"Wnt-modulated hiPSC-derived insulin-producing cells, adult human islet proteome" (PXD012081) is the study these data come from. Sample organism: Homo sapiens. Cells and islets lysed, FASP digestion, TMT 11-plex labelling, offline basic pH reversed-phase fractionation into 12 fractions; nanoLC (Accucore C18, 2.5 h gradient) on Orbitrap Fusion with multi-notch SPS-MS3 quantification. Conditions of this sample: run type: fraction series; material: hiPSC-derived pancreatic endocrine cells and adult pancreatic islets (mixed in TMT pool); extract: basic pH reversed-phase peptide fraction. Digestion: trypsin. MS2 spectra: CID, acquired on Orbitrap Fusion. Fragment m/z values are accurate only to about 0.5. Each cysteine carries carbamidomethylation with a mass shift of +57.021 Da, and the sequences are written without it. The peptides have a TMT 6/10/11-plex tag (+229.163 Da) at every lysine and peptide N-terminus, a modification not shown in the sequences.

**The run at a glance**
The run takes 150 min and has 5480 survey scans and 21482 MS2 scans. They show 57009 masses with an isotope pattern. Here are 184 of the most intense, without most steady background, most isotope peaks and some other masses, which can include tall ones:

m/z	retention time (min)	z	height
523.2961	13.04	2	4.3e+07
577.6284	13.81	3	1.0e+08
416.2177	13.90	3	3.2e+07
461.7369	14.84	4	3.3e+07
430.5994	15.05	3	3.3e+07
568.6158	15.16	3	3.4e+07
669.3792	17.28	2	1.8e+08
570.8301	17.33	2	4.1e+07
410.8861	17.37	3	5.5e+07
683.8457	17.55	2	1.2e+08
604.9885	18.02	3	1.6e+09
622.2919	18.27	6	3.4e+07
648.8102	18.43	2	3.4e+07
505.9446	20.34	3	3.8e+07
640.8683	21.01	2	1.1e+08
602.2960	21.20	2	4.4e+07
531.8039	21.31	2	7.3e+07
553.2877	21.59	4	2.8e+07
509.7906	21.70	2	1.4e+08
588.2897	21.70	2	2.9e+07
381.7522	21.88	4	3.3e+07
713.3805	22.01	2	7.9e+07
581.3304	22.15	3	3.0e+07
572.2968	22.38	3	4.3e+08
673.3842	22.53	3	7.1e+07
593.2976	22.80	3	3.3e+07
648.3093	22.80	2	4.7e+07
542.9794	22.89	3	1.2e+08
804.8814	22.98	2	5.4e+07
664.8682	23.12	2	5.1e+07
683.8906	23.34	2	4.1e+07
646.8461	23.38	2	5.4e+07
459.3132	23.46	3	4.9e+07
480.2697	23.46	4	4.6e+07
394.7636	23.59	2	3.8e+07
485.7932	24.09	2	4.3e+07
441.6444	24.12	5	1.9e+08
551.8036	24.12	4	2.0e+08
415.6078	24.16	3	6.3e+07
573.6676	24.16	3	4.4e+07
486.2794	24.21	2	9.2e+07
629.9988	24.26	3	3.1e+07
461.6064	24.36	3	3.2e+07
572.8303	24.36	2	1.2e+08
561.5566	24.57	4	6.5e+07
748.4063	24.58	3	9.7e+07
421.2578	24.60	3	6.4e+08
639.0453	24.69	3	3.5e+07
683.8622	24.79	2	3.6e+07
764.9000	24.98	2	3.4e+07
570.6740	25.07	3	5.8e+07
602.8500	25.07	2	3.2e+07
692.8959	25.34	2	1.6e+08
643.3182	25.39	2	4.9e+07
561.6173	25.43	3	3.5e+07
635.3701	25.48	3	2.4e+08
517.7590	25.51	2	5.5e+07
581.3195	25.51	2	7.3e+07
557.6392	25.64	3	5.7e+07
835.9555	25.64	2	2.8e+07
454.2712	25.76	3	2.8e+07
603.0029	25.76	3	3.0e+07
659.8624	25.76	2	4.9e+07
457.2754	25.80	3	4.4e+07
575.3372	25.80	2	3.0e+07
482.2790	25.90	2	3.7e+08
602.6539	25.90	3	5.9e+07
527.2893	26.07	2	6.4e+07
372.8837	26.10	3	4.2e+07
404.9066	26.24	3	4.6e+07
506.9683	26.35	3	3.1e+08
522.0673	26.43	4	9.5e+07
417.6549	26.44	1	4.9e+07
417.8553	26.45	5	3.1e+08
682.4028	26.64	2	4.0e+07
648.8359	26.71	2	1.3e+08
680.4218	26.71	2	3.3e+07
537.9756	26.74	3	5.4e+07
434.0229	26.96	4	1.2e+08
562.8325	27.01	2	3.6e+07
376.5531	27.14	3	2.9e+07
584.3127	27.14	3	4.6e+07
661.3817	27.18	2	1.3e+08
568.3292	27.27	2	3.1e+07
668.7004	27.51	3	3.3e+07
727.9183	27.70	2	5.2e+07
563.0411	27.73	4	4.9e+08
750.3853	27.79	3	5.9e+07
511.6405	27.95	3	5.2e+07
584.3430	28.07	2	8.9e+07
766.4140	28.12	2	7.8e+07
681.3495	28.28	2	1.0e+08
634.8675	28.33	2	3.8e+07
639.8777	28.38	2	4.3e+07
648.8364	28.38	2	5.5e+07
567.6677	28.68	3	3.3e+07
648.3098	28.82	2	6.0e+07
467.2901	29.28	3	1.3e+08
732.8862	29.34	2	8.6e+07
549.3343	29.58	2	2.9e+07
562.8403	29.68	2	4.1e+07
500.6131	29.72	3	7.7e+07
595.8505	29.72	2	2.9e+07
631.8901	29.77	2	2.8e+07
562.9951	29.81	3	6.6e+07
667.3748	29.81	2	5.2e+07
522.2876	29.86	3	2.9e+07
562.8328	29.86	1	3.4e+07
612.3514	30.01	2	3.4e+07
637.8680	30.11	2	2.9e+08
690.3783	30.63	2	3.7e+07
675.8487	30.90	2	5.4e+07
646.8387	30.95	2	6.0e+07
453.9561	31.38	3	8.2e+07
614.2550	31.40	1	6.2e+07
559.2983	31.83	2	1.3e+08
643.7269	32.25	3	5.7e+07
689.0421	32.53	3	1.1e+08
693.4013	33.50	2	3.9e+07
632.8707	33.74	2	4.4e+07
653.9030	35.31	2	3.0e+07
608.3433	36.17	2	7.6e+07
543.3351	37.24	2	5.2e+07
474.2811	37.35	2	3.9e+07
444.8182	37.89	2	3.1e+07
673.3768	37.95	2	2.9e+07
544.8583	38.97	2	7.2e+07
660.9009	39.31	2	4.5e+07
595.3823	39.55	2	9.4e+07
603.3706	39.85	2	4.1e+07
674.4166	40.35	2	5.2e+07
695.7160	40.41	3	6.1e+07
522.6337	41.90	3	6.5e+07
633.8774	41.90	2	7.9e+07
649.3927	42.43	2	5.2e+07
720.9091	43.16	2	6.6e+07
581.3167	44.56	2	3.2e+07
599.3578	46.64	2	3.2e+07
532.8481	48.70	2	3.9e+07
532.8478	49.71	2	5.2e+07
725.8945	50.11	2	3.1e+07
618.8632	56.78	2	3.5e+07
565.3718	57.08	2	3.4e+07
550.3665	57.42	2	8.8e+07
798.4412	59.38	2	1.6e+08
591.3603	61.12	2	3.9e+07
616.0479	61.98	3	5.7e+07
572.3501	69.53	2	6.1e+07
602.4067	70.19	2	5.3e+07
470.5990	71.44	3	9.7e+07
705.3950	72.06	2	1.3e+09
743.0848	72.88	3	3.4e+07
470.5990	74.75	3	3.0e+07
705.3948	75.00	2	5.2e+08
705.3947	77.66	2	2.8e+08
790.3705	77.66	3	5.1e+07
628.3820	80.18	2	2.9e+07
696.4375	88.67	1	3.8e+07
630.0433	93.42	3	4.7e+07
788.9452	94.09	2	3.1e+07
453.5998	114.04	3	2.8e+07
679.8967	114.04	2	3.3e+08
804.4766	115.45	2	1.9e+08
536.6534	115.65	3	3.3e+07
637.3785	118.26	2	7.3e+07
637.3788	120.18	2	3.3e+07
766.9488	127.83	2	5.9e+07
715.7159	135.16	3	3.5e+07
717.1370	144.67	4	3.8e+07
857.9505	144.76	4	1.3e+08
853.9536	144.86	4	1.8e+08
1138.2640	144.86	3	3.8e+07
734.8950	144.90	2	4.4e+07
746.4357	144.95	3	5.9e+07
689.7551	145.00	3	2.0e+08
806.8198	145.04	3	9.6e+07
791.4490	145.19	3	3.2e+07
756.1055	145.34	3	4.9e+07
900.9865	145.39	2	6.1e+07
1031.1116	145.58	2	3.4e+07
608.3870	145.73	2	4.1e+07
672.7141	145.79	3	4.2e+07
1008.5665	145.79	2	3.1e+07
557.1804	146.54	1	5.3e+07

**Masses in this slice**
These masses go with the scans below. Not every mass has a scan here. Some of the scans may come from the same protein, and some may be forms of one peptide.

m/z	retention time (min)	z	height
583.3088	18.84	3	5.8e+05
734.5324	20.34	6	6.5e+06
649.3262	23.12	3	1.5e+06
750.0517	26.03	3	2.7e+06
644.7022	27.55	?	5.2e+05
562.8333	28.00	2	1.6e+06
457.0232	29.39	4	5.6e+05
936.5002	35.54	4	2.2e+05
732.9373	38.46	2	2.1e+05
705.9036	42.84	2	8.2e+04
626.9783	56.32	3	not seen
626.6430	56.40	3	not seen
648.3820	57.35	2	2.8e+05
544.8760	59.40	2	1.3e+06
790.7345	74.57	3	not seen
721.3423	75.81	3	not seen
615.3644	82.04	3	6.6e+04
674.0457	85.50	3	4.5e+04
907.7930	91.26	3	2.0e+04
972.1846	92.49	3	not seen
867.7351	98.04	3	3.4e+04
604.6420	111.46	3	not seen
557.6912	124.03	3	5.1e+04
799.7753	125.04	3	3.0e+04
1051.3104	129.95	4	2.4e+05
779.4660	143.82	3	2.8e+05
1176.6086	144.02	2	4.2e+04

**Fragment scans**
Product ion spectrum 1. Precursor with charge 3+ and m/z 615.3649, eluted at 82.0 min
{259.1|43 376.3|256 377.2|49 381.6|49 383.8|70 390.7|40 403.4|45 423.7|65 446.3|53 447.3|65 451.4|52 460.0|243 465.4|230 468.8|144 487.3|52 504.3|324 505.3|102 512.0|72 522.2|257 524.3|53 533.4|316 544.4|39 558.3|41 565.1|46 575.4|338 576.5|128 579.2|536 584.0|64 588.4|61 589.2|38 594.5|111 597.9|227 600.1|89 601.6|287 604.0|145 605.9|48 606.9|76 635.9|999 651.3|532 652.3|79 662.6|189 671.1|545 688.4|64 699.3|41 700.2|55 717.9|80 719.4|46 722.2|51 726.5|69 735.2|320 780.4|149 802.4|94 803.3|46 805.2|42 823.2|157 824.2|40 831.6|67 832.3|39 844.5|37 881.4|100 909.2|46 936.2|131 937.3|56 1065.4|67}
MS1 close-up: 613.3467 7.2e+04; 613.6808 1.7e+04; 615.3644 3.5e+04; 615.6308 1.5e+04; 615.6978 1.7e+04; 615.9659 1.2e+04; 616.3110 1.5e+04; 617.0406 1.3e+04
Proposed sequence: SHLQAYLNLAQK - high
Labelled peaks:
* 376.3 = y_1
* 377.2 = y_1 isotope
* 465.4 = b_6++
* 487.3 = y_2-NH3
* 504.3 = y_2
* 505.3 = y_2 isotope
* 522.2 = b_7++
* 575.4 = y_3
* 576.5 = y_3 isotope
* 579.2 = b_8++
* 671.1 = b_10++
* 688.4 = y_4
* 735.2 = b_11++
* 802.4 = y_5
* 803.3 = y_5 isotope

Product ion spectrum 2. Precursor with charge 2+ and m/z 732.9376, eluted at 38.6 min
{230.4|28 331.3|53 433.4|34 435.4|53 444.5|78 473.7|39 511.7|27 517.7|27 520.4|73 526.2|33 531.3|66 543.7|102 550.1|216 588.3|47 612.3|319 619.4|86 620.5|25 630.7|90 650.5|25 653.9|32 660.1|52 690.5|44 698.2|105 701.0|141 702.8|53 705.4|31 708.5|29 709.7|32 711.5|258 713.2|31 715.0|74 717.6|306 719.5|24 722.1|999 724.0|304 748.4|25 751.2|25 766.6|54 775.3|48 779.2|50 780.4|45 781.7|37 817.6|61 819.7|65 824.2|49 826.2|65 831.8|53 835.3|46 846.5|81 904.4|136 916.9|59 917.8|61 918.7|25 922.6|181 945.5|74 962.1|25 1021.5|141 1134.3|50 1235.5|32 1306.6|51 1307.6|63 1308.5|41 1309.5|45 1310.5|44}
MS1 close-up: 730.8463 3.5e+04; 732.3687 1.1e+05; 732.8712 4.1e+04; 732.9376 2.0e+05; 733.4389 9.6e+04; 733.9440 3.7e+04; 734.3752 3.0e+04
Proposed sequence: TIVSSEVSGK - high
Labelled peaks:
* 331.3 = b_1
* 433.4 = y_2
* 444.5 = b_2
* 520.4 = y_3
* 543.7 = b_3
* 612.3 = b_4-H2O
* 619.4 = y_4
* 620.5 = y_4 isotope
* 630.7 = b_4
* 717.6 = b_5
* 724.0 = p-H2O++
* 748.4 = y_5
* 817.6 = y_6-H2O
* 846.5 = b_6
* 904.4 = y_7-H2O
* 922.6 = y_7
* 945.5 = b_7
* 1021.5 = y_8

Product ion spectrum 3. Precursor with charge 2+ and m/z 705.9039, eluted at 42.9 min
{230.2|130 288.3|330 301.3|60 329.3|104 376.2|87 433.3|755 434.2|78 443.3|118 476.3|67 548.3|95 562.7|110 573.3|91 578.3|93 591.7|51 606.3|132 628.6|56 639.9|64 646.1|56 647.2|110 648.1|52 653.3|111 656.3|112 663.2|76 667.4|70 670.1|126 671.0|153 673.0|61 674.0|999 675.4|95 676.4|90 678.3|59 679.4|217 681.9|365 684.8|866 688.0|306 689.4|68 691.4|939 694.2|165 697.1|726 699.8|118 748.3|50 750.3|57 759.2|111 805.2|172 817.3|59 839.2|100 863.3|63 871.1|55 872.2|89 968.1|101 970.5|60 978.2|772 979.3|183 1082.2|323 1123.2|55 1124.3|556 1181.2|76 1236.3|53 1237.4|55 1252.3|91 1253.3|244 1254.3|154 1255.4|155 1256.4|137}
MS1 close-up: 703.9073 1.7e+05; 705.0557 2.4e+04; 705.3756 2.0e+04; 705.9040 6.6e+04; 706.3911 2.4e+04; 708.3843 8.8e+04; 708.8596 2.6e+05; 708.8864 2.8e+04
Proposed sequence: VNYGSLDGK - high
Labelled peaks:
* 329.3 = b_1
* 376.2 = y_1
* 433.3 = y_2
* 434.2 = y_2 isotope
* 443.3 = b_2
* 548.3 = y_3
* 578.3 = a_3
* 606.3 = b_3
* 646.1 = b_4-NH3
* 663.2 = b_4
* 697.1 = p-H2O++
* 748.3 = y_5
* 750.3 = b_5
* 805.2 = y_6
* 863.3 = b_6
* 968.1 = y_7
* 978.2 = b_7
* 979.3 = b_7 isotope
* 1082.2 = y_8

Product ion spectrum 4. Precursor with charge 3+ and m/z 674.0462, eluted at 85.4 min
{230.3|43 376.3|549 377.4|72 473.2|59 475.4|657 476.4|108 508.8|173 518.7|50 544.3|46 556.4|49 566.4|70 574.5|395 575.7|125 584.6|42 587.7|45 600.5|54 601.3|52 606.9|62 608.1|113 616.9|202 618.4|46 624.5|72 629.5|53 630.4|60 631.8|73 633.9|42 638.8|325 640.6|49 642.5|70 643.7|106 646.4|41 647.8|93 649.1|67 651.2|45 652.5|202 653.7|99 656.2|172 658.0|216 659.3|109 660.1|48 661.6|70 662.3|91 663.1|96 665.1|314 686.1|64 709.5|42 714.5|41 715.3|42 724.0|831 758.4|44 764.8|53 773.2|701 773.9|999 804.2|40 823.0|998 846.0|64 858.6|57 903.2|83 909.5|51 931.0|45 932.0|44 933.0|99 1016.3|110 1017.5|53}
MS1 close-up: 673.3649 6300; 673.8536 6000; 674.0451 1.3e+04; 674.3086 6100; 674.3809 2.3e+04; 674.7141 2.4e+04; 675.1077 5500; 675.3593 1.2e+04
Proposed sequence: VSQTEEIDTDVVVK - high
Labelled peaks:
* 376.3 = y_1
* 377.4 = y_1 isotope
* 475.4 = y_2
* 476.4 = y_2 isotope
* 508.8 = b_7++
* 544.3 = b_3
* 566.4 = b_8++
* 574.5 = y_3
* 608.1 = b_9-H2O++
* 616.9 = b_9++
* 724.0 = b_11++
* 773.9 = b_12++
* 823.0 = b_13++

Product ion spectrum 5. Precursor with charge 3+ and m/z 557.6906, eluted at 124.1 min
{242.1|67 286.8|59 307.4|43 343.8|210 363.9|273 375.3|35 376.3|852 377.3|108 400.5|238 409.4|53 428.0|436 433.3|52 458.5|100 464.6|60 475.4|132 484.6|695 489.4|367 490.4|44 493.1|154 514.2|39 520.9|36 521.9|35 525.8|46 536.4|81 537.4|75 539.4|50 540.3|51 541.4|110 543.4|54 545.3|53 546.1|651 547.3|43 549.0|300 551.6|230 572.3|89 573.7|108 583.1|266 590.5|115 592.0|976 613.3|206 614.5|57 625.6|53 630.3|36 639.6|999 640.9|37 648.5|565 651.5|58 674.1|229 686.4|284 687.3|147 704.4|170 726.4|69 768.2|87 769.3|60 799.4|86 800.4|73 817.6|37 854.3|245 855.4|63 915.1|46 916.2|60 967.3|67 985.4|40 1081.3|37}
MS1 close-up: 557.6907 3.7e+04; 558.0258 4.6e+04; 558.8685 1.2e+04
Proposed sequence: AALQLQLNTIK - high
Labelled peaks:
* 363.9 = b_5++
* 376.3 = y_1
* 377.3 = y_1 isotope
* 400.5 = y_5-H2O++
* 409.4 = y_5++
* 428.0 = b_6++
* 475.4 = b_7-H2O++
* 484.6 = b_7++
* 489.4 = y_2
* 490.4 = y_2 isotope
* 541.4 = b_8++
* 551.6 = p-H2O+++
* 572.3 = y_3-H2O
* 583.1 = b_9-H2O++
* 590.5 = y_3
* 592.0 = b_9++
* 613.3 = b_4
* 614.5 = b_4 isotope
* 639.6 = b_10-H2O++
* 648.5 = b_10++
* 686.4 = y_10++ or y_4-H2O
* 704.4 = y_4
* 726.4 = b_5
* 817.6 = y_5

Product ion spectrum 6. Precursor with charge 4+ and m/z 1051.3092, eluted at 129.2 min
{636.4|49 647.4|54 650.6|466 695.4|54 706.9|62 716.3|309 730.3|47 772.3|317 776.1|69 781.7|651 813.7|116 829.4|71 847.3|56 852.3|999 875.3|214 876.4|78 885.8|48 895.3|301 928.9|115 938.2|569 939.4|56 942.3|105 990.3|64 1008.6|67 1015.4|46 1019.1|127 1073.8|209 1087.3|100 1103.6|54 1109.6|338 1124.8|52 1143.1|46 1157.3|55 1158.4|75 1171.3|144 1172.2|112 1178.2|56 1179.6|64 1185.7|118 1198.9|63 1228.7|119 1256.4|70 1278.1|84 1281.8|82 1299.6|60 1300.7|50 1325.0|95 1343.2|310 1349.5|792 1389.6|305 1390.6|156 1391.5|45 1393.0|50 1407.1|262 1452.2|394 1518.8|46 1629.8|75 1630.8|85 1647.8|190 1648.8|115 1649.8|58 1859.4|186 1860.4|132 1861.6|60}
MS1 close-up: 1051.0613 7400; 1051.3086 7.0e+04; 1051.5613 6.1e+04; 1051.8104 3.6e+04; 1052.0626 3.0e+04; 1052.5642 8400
Proposed sequence: EGLNSVIKPTQYKPVPDEEPNSTDVEETLER via the M+1 peak - low or EGLNSVIKPTQ[Deamidated]YKPVPDEEPNSTDVEETLER - very low
Labelled peaks (top candidate):
* 647.4 = y_5
* 650.6 = b_8++
* 695.4 = y_12++
* 730.3 = b_5
* 776.1 = y_6
* 781.7 = b_15+++
* 813.7 = b_11++ or b_16+++
* 829.4 = b_6
* 852.3 = b_17+++
* 875.3 = y_7
* 876.4 = y_7 isotope
* 895.3 = b_18+++ or b_12++
* 938.2 = b_19+++
* 942.3 = b_7
* 990.3 = y_8
* 1073.8 = b_13++
* 1087.3 = y_24+++
* 1109.6 = b_24+++
* 1185.7 = b_26+++
* 1228.7 = b_27+++
* 1278.1 = b_17++
* 1281.8 = y_30+++ or b_8-H2O
* 1299.6 = b_8
* 1300.7 = b_8 isotope
* 1343.2 = b_30+++
* 1389.6 = y_12
* 1390.6 = y_12 isotope
* 1407.1 = b_19++
* 1452.2 = y_23++
* 1518.8 = y_13
* 1630.8 = y_24++ or y_14-NH3
* 1647.8 = y_14
* 1648.8 = y_14 isotope

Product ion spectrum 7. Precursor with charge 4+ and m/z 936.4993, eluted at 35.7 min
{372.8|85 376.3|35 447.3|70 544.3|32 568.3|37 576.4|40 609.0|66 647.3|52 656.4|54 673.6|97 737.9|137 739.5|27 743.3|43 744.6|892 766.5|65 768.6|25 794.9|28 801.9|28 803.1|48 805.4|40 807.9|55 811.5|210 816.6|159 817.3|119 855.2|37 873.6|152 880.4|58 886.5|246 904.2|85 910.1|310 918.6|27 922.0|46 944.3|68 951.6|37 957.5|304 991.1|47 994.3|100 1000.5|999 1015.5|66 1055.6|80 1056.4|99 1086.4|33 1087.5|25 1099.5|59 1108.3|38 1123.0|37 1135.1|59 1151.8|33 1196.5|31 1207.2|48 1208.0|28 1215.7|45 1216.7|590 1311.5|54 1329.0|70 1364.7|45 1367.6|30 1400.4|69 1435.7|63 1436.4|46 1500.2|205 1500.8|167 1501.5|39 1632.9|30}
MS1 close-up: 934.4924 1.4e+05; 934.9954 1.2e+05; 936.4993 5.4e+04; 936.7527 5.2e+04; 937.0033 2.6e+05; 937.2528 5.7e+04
Proposed sequence: KAEGAATEEEGTPKESEPQAAAEPAEAK - high
Labelled peaks:
* 372.8 = y_5++
* 376.3 = y_1
* 447.3 = y_2
* 576.4 = y_3
* 609.0 = b_8++
* 647.3 = y_4
* 656.4 = y_11++
* 673.6 = b_9++
* 737.9 = b_10++
* 744.6 = y_5
* 766.5 = b_11++
* 811.5 = b_17+++
* 873.6 = y_6
* 886.5 = b_19+++ or y_21+++
* 910.1 = b_20+++
* 957.5 = b_22+++
* 1000.5 = b_23+++
* 1015.5 = y_8
* 1056.4 = y_16++
* 1135.1 = y_18++
* 1216.7 = b_8 or b_17++
* 1364.7 = b_20++
* 1400.4 = b_21++
* 1435.7 = b_22++
* 1500.2 = b_23++
* 1632.9 = b_12

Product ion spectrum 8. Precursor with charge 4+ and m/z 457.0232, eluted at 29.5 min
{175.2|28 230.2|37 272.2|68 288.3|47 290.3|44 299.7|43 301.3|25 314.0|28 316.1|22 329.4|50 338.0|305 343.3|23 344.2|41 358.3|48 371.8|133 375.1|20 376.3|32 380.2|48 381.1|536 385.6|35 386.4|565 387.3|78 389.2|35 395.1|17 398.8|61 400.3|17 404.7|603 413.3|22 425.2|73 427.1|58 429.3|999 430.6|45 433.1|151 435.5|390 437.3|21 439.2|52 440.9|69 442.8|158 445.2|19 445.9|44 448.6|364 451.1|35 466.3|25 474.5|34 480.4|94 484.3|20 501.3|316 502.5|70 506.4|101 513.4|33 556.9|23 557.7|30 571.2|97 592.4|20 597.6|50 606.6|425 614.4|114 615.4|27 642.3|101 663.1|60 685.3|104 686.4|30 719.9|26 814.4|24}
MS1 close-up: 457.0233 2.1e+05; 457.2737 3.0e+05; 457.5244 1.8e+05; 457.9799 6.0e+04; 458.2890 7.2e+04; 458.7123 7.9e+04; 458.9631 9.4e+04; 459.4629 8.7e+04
Proposed sequence: KATHDEAINVLR - high
Labelled peaks:
* 175.2 = y_1
* 288.3 = y_2
* 343.3 = y_6++
* 381.1 = b_6+++
* 404.7 = b_7+++
* 448.6 = b_4++
* 480.4 = b_9+++
* 501.3 = y_4
* 502.5 = y_4 isotope
* 506.4 = b_5++
* 571.2 = b_6++
* 606.6 = b_7++
* 614.4 = y_5
* 615.4 = y_5 isotope
* 685.3 = y_6
* 686.4 = y_6 isotope
* 814.4 = y_7

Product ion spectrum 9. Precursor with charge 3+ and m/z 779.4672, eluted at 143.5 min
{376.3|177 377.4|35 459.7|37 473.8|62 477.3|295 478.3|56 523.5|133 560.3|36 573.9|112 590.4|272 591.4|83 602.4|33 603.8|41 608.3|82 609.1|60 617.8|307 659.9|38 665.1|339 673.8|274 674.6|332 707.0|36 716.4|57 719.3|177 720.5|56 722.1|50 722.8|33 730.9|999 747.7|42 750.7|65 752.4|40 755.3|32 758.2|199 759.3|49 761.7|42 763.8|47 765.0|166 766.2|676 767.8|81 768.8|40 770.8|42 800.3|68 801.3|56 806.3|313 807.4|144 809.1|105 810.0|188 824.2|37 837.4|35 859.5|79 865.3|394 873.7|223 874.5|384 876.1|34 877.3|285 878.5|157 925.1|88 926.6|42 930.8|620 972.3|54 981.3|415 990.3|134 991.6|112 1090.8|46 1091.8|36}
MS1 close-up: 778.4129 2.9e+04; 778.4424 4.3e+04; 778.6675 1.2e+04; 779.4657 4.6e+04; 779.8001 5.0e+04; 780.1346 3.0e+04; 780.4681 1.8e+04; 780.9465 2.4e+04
Proposed sequence: KAGCAVTSLLASELTK - high
Labelled peaks:
* 376.3 = y_1
* 377.4 = y_1 isotope
* 477.3 = y_2
* 478.3 = y_2 isotope
* 523.5 = b_6++
* 573.9 = b_7++
* 590.4 = y_3
* 591.4 = y_3 isotope
* 608.3 = b_8-H2O++
* 617.8 = b_8++
* 673.8 = b_9++
* 719.3 = y_4
* 720.5 = y_4 isotope
* 730.9 = b_10++
* 766.2 = b_11++
* 806.3 = y_5
* 807.4 = y_5 isotope
* 877.3 = y_6
* 930.8 = b_14++
* 981.3 = b_15++
* 990.3 = y_7

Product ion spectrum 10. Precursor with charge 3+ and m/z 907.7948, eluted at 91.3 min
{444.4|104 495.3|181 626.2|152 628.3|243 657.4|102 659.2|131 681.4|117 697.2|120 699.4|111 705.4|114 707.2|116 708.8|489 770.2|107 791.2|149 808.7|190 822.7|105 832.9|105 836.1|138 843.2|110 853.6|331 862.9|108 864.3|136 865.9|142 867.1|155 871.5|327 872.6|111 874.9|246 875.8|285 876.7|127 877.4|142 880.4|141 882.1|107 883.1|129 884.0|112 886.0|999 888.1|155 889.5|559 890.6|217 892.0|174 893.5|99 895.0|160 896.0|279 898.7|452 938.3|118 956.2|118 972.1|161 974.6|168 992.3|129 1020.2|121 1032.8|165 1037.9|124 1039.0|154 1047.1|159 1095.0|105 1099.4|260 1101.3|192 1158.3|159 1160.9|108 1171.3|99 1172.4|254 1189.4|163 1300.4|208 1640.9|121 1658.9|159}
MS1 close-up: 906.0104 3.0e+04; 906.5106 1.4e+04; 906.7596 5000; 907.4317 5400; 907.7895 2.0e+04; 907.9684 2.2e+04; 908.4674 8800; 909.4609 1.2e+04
Proposed sequence: no peptide assigned

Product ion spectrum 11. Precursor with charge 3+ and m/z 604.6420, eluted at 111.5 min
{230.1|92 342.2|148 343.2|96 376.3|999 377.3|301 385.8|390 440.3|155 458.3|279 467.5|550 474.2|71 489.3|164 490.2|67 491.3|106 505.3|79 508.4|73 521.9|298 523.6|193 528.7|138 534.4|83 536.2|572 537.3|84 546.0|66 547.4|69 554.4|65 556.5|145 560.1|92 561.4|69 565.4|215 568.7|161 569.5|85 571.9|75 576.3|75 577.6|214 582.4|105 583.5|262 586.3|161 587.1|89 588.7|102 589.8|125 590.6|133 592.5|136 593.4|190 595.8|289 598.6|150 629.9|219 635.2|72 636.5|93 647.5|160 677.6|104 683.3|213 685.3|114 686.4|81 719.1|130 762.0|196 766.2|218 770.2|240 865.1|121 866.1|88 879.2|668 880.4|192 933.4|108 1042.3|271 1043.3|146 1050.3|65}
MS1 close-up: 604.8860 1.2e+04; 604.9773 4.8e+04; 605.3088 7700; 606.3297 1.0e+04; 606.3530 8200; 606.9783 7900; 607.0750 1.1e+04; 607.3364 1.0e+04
Proposed sequence: YLEMIYSM[Oxidation]CK - high
Labelled peaks:
* 342.2 = y_3++
* 376.3 = y_1
* 377.3 = y_1 isotope
* 385.8 = y_4++
* 440.3 = b_5++
* 467.5 = y_5++
* 521.9 = b_6++
* 523.6 = y_6++
* 536.2 = y_2
* 537.3 = y_2 isotope
* 565.4 = b_7++
* 598.6 = p-H2O+++
* 629.9 = b_8-H2O++
* 635.2 = b_3
* 683.3 = y_3
* 719.1 = b_9++
* 766.2 = b_4
* 770.2 = y_4
* 879.2 = b_5
* 880.4 = b_5 isotope
* 933.4 = y_5
* 1042.3 = b_6
* 1043.3 = b_6 isotope

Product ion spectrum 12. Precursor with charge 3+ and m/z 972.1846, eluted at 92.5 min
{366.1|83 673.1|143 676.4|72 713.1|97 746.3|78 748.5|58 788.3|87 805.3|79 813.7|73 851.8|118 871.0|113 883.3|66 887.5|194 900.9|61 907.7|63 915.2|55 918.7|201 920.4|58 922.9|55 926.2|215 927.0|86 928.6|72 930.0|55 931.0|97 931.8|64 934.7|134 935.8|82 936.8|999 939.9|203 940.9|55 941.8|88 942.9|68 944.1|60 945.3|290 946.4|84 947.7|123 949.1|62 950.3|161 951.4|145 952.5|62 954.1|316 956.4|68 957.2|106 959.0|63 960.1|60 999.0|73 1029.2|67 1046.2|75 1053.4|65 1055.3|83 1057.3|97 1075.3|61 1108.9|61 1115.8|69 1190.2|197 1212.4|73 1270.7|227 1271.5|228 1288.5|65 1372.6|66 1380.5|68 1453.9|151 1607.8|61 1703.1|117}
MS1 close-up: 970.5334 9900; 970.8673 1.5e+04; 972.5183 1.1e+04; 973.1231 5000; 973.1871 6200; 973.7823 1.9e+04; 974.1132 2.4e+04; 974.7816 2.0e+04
Proposed sequence: LSSSLAVSTHPDAMNQQLETAQK - high
Labelled peaks:
* 676.4 = y_4
* 713.1 = b_12++
* 748.5 = b_13++
* 851.8 = y_13++
* 871.0 = b_15++
* 887.5 = b_7
* 918.7 = y_6
* 920.4 = y_14++
* 926.2 = b_16-H2O++
* 999.0 = b_17++
* 1055.3 = y_17-H2O++ or b_18++
* 1703.1 = y_13

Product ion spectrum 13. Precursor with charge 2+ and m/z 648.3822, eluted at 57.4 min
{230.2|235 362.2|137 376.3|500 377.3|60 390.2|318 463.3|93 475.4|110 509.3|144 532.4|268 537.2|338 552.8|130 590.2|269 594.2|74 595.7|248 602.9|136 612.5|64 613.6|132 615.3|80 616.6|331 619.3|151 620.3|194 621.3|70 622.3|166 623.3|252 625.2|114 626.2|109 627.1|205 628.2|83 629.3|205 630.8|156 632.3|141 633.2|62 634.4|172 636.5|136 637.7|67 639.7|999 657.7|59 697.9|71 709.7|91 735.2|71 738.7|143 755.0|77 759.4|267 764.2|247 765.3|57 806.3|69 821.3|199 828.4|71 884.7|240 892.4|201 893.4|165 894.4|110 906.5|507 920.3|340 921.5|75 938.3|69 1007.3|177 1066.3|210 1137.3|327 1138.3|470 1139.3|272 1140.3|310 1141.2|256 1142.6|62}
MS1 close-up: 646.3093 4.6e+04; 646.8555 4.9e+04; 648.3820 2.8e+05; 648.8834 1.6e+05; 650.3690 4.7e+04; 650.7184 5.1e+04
Proposed sequence: CFLNGVK - fairly high
Labelled peaks:
* 362.2 = a_1
* 376.3 = y_1
* 377.3 = y_1 isotope
* 390.2 = b_1
* 475.4 = y_2
* 509.3 = a_2
* 532.4 = y_3
* 537.2 = b_2
* 622.3 = a_3
* 629.3 = y_4-NH3
* 632.3 = b_3-H2O
* 633.2 = b_3-H2O isotope
* 639.7 = p-H2O++
* 759.4 = y_5
* 764.2 = b_4
* 765.3 = b_4 isotope
* 821.3 = b_5
* 906.5 = y_6
* 920.3 = b_6
* 921.5 = b_6 isotope

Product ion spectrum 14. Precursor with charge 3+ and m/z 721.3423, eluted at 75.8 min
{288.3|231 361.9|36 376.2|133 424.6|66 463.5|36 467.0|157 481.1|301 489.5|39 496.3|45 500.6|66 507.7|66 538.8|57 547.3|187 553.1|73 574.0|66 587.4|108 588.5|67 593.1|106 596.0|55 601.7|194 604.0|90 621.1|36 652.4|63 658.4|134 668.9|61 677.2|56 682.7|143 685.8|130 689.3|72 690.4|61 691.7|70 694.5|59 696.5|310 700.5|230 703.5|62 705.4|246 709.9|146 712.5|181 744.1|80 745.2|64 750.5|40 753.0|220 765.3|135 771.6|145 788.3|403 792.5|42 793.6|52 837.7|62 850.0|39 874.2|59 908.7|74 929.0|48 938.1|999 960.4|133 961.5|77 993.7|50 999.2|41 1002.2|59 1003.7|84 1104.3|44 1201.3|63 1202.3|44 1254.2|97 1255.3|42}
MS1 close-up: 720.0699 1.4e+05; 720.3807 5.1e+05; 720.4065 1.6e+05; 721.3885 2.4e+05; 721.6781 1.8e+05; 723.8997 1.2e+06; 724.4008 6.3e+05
Proposed sequence: EAWEECGYHLAPSDLR - fairly high
Labelled peaks:
* 288.3 = y_2
* 587.4 = y_5
* 658.4 = y_6
* 696.5 = b_9++
* 700.5 = y_12-H2O++
* 744.1 = b_10-H2O++
* 753.0 = b_10++
* 771.6 = y_7
* 788.3 = b_11++
* 908.7 = y_8
* 929.0 = b_14-H2O++
* 938.1 = b_14++

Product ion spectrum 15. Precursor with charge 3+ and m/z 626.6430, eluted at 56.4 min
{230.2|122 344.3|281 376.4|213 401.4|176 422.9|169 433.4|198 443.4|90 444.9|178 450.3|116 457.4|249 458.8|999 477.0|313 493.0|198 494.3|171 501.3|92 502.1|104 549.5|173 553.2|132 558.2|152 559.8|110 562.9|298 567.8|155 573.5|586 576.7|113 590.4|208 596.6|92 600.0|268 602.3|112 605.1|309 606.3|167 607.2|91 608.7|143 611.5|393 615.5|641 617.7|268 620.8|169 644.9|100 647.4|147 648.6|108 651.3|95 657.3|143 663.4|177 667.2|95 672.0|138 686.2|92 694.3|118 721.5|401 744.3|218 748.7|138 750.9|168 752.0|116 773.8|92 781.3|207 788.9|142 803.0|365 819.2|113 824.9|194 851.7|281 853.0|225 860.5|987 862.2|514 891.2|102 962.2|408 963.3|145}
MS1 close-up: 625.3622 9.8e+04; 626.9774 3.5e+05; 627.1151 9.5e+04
Proposed sequence: WRDNDAFSYGYVR - high
Labelled peaks:
* 344.3 = b_3++
* 401.4 = b_4++
* 458.8 = b_5++
* 494.3 = y_4 or b_6++
* 567.8 = b_7++
* 596.6 = y_10++
* 611.5 = b_8++
* 620.8 = p-H2O+++
* 657.3 = y_5
* 721.5 = b_10++
* 744.3 = y_6
* 803.0 = b_11++

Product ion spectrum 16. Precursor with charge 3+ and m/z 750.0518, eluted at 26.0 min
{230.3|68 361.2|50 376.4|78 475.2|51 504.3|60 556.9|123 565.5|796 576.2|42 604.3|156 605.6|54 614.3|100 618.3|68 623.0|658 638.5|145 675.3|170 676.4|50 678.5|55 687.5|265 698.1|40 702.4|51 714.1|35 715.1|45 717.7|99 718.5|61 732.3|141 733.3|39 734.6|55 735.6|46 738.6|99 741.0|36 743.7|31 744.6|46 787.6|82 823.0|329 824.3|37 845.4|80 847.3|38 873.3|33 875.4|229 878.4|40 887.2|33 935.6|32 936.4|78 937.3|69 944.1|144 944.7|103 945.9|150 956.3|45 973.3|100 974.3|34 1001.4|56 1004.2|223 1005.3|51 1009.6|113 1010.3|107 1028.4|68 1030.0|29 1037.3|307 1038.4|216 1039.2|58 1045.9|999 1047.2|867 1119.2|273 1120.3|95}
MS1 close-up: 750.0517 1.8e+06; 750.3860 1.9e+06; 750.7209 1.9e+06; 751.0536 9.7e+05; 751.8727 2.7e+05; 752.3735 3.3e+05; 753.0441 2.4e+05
Proposed sequence: MNEAAEEDRQLNNQK - high
Labelled peaks:
* 361.2 = b_1
* 376.4 = y_1
* 475.2 = b_2
* 504.3 = y_2
* 565.5 = y_7++
* 576.2 = a_3
* 604.3 = b_3
* 618.3 = y_3
* 623.0 = y_8++
* 638.5 = b_9++
* 675.3 = b_4
* 676.4 = b_4 isotope
* 687.5 = y_9++
* 702.4 = b_10++
* 732.3 = y_4
* 733.3 = y_4 isotope
* 787.6 = y_11++
* 823.0 = y_12++
* 845.4 = y_5
* 875.4 = b_6
* 944.7 = y_14++
* 973.3 = y_6
* 974.3 = y_6 isotope
* 1004.2 = b_7
* 1005.3 = b_7 isotope
* 1119.2 = b_8
* 1120.3 = b_8 isotope

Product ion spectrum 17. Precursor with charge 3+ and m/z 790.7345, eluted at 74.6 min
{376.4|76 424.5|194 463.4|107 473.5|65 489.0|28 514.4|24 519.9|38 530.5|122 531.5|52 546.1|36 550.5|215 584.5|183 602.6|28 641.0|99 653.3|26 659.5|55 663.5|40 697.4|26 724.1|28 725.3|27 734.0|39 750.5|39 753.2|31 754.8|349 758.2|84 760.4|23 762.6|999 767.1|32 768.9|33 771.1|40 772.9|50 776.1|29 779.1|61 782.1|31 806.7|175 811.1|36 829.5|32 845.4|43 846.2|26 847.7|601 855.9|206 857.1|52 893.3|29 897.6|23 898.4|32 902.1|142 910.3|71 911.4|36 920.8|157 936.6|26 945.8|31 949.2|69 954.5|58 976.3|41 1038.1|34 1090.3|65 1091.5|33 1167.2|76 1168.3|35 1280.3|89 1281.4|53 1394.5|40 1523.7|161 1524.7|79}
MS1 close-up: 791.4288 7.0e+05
Proposed sequence: EYMEQQEINEPSLSSK - high
Labelled peaks:
* 376.4 = y_1
* 424.5 = y_6++
* 463.4 = y_2
* 489.0 = y_7++
* 550.5 = y_3
* 584.5 = b_7++
* 602.6 = y_9++
* 641.0 = b_8++
* 653.3 = b_3
* 663.5 = y_4
* 750.5 = y_5
* 762.6 = b_10++
* 811.1 = b_11++
* 829.5 = y_6-H2O
* 847.7 = y_6
* 893.3 = b_5-NH3
* 902.1 = b_13-H2O++
* 954.5 = b_14++
* 1280.3 = b_8
* 1281.4 = b_8 isotope
* 1523.7 = b_10
* 1524.7 = b_10 isotope

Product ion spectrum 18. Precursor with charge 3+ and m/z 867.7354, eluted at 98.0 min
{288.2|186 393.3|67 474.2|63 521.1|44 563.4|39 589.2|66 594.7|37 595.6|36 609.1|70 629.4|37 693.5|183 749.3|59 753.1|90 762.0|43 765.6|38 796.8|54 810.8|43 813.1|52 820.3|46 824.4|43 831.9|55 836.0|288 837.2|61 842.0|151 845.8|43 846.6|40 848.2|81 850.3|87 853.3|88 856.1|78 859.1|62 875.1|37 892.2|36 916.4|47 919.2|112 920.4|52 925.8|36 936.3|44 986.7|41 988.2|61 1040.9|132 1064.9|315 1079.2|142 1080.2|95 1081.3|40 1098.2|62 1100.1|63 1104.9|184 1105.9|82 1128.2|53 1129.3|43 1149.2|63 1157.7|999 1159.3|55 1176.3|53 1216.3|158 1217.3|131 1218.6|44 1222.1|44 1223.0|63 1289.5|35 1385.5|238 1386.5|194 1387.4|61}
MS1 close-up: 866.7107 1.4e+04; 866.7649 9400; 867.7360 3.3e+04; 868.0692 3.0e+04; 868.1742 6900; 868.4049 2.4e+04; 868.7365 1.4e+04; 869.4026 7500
Proposed sequence: YPVCVACHPCFQTYDADLR - high
Labelled peaks:
* 288.2 = y_2
* 393.3 = b_1
* 474.2 = y_4
* 693.5 = y_11++
* 749.3 = b_4
* 753.1 = y_12-H2O++ or y_12-NH3++
* 810.8 = b_11++
* 842.0 = y_13++
* 848.2 = b_5
* 853.3 = y_7
* 875.1 = b_12++
* 919.2 = b_6
* 920.4 = b_6 isotope
* 1064.9 = b_15++
* 1079.2 = b_7
* 1080.2 = b_7 isotope
* 1100.1 = b_16++
* 1104.9 = y_18++
* 1157.7 = b_17++
* 1216.3 = b_8
* 1217.3 = b_8 isotope
* 1385.5 = y_11
* 1386.5 = y_11 isotope

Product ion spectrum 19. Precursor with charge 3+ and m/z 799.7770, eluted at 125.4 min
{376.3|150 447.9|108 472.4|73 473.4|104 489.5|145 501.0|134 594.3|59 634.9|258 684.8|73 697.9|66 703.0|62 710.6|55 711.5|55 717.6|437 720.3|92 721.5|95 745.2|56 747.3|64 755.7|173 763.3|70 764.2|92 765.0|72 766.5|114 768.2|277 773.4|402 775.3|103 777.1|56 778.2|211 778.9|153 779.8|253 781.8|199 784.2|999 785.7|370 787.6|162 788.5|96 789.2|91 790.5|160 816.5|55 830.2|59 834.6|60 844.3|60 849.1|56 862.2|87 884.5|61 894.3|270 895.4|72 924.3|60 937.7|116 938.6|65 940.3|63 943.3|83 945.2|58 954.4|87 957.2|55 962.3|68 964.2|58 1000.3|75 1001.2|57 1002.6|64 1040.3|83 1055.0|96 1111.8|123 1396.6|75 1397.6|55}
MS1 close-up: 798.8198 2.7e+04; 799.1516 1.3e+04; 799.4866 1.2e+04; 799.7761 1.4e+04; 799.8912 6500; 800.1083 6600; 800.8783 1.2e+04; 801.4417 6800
Proposed sequence: no reliable match

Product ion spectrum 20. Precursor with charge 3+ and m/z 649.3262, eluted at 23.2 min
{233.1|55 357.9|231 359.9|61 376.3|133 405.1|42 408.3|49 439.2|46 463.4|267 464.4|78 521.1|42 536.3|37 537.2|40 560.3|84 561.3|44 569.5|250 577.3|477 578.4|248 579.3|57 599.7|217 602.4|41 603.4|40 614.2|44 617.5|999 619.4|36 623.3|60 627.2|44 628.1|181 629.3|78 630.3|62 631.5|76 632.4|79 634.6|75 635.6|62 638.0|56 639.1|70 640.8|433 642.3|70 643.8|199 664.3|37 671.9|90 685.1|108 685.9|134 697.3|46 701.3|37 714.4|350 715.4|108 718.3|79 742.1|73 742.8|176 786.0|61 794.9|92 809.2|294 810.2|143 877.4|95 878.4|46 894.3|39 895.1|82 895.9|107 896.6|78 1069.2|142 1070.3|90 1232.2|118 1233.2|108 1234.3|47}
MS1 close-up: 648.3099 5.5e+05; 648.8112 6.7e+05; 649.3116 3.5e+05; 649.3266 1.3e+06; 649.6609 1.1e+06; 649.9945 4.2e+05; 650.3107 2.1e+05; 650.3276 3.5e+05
Proposed sequence: QGYACPYYHNSK - high
Labelled peaks:
* 357.9 = y_4++ or b_1
* 376.3 = y_1
* 439.2 = y_5++
* 463.4 = y_2
* 464.4 = y_2 isotope
* 569.5 = y_7++
* 577.3 = y_3
* 640.8 = y_8-NH3++ or y_8-H2O++
* 685.1 = y_9++ or b_9++
* 697.3 = y_4-NH3
* 714.4 = y_4
* 715.4 = y_4 isotope
* 794.9 = y_11++
* 809.2 = b_5
* 810.2 = b_5 isotope
* 877.4 = y_5
* 878.4 = y_5 isotope
* 1069.2 = b_7
* 1070.3 = b_7 isotope
* 1232.2 = b_8
* 1233.2 = b_8 isotope

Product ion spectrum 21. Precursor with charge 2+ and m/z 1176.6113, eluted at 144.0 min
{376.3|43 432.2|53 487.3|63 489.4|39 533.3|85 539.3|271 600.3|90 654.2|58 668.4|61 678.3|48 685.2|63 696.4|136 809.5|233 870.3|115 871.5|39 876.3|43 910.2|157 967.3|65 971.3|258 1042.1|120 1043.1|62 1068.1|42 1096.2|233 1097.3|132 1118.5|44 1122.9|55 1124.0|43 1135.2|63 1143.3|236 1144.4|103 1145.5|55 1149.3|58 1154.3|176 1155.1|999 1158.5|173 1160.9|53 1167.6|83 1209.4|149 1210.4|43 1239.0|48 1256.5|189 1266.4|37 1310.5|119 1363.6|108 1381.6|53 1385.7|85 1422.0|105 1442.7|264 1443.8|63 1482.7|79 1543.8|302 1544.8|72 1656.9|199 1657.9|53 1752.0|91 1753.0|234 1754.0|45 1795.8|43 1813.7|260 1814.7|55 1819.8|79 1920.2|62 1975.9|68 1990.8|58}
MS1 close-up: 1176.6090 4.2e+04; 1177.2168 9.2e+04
Proposed sequence: MATYLTGELTATSEDYK - high
Labelled peaks:
* 376.3 = y_1
* 432.2 = b_2
* 533.3 = b_3
* 539.3 = y_2
* 654.2 = y_3
* 668.4 = a_4
* 678.3 = b_4-H2O
* 696.4 = b_4
* 809.5 = b_5
* 870.3 = y_5
* 871.5 = y_5 isotope
* 910.2 = b_6
* 967.3 = b_7
* 971.3 = y_6
* 1042.1 = y_7
* 1043.1 = y_7 isotope
* 1096.2 = b_8
* 1097.3 = b_8 isotope
* 1143.3 = y_8
* 1144.4 = y_8 isotope
* 1167.6 = p-H2O++
* 1209.4 = b_9
* 1210.4 = b_9 isotope
* 1256.5 = y_9
* 1310.5 = b_10
* 1363.6 = b_11-H2O
* 1381.6 = b_11
* 1385.7 = y_10
* 1442.7 = y_11
* 1443.8 = y_11 isotope
* 1482.7 = b_12
* 1543.8 = y_12
* 1544.8 = y_12 isotope
* 1656.9 = y_13
* 1657.9 = y_13 isotope
* 1795.8 = b_15-H2O
* 1813.7 = b_15
* 1814.7 = b_15 isotope
* 1819.8 = y_14

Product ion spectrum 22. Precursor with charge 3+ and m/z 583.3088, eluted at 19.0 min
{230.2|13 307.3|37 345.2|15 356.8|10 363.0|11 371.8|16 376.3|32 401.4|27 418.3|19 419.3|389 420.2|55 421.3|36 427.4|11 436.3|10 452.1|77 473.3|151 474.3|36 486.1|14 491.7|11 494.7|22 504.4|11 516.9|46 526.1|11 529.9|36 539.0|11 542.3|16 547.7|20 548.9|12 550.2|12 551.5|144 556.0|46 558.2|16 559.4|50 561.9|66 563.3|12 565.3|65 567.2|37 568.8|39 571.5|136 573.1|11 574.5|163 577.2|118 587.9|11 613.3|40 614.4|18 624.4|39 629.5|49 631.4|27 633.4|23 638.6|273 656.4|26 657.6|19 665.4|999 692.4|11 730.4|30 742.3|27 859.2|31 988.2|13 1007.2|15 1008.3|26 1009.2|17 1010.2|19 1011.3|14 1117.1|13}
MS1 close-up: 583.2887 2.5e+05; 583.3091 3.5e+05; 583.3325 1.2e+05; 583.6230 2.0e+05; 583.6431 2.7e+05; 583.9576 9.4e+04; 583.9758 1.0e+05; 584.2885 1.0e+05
Proposed sequence: AEGAATEEEGTPK - high
Labelled peaks:
* 376.3 = y_1
* 473.3 = y_2
* 474.3 = y_2 isotope
* 551.5 = y_8-H2O++
* 559.4 = b_9++
* 574.5 = y_3
* 577.2 = p-H2O+++
* 638.6 = b_11++
* 730.4 = b_6

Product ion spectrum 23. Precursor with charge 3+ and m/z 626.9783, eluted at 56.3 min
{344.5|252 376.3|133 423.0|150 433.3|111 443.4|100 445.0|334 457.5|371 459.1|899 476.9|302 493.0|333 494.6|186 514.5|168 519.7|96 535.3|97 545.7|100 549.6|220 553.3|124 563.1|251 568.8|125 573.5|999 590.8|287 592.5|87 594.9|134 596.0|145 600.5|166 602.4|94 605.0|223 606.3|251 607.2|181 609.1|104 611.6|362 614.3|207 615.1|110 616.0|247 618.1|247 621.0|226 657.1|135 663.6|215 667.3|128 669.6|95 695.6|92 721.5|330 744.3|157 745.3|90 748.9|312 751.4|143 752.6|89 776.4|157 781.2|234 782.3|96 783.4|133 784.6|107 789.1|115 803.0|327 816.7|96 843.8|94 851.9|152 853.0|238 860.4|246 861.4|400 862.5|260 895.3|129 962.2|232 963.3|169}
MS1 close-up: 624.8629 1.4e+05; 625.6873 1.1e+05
Proposed sequence: WRDNDAFSYGYVR via the M+1 peak - fairly high
Labelled peaks:
* 459.1 = b_5++
* 611.6 = b_8++
* 621.0 = p-H2O+++
* 721.5 = b_10++
* 744.3 = y_6
* 745.3 = y_6 isotope
* 783.4 = b_4-H2O
* 803.0 = b_11++

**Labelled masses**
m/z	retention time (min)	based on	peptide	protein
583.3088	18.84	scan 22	AEGAATEEEGTPK	BASP1
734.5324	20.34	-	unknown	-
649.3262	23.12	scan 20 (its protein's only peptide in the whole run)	QGYACPYYHNSK	UNK (rests on one peptide)
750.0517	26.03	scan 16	MNEAAEEDRQLNNQK	IWS1
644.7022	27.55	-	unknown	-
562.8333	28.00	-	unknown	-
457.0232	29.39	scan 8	KATHDEAINVLR	MPDZ
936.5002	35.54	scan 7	KAEGAATEEEGTPKESEPQAAAEPAEAK	BASP1
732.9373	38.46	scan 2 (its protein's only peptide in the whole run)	TIVSSEVSGK	PIK3CB (rests on one peptide)
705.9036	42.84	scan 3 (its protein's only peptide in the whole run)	VNYGSLDGK	KAT6B (rests on one peptide)
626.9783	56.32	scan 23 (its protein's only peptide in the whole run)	WRDNDAFSYGYVR via the M+1 peak	SLC30A7 (rests on one peptide)
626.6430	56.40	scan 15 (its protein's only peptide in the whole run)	WRDNDAFSYGYVR	SLC30A7 (rests on one peptide)
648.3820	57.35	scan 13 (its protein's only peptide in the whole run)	CFLNGVK	CLCN7 (rests on one peptide)
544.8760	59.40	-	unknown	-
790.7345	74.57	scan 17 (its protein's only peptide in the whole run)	EYMEQQEINEPSLSSK	MARVELD2 (rests on one peptide)
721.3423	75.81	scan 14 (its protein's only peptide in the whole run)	EAWEECGYHLAPSDLR	NUDT14 (rests on one peptide)
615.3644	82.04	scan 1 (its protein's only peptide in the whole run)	SHLQAYLNLAQK	TMEM161B (rests on one peptide)
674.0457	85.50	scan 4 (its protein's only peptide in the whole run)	VSQTEEIDTDVVVK	VPS54 (rests on one peptide)
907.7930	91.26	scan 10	unknown	-
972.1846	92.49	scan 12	LSSSLAVSTHPDAMNQQLETAQK	DST
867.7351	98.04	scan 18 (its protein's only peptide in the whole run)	YPVCVACHPCFQTYDADLR	LAMB3 (rests on one peptide)
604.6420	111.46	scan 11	YLEMIYSM[Oxidation]CK	IPO7
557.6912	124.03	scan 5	AALQLQLNTIK	DST
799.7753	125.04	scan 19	unknown	-
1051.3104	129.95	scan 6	EGLNSVIKPTQYKPVPDEEPNSTDVEETLER via the M+1 peak (uncertain)	TMOD1
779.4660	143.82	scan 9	KAGCAVTSLLASELTK	DIAPH1
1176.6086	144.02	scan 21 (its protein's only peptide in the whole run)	MATYLTGELTATSEDYK	BLOC1S2 (rests on one peptide)

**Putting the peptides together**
- Scans 5 and 12: 2 peptides of Dystonin (DST, Q03001). These scans cover residues 4759-4781 and 4923-4933 of its 7570 residues.
- Scans 7 and 22: 2 peptides of Brain acid soluble protein 1 (BASP1, P80723). These scans cover residues 25-52 of its 227 residues.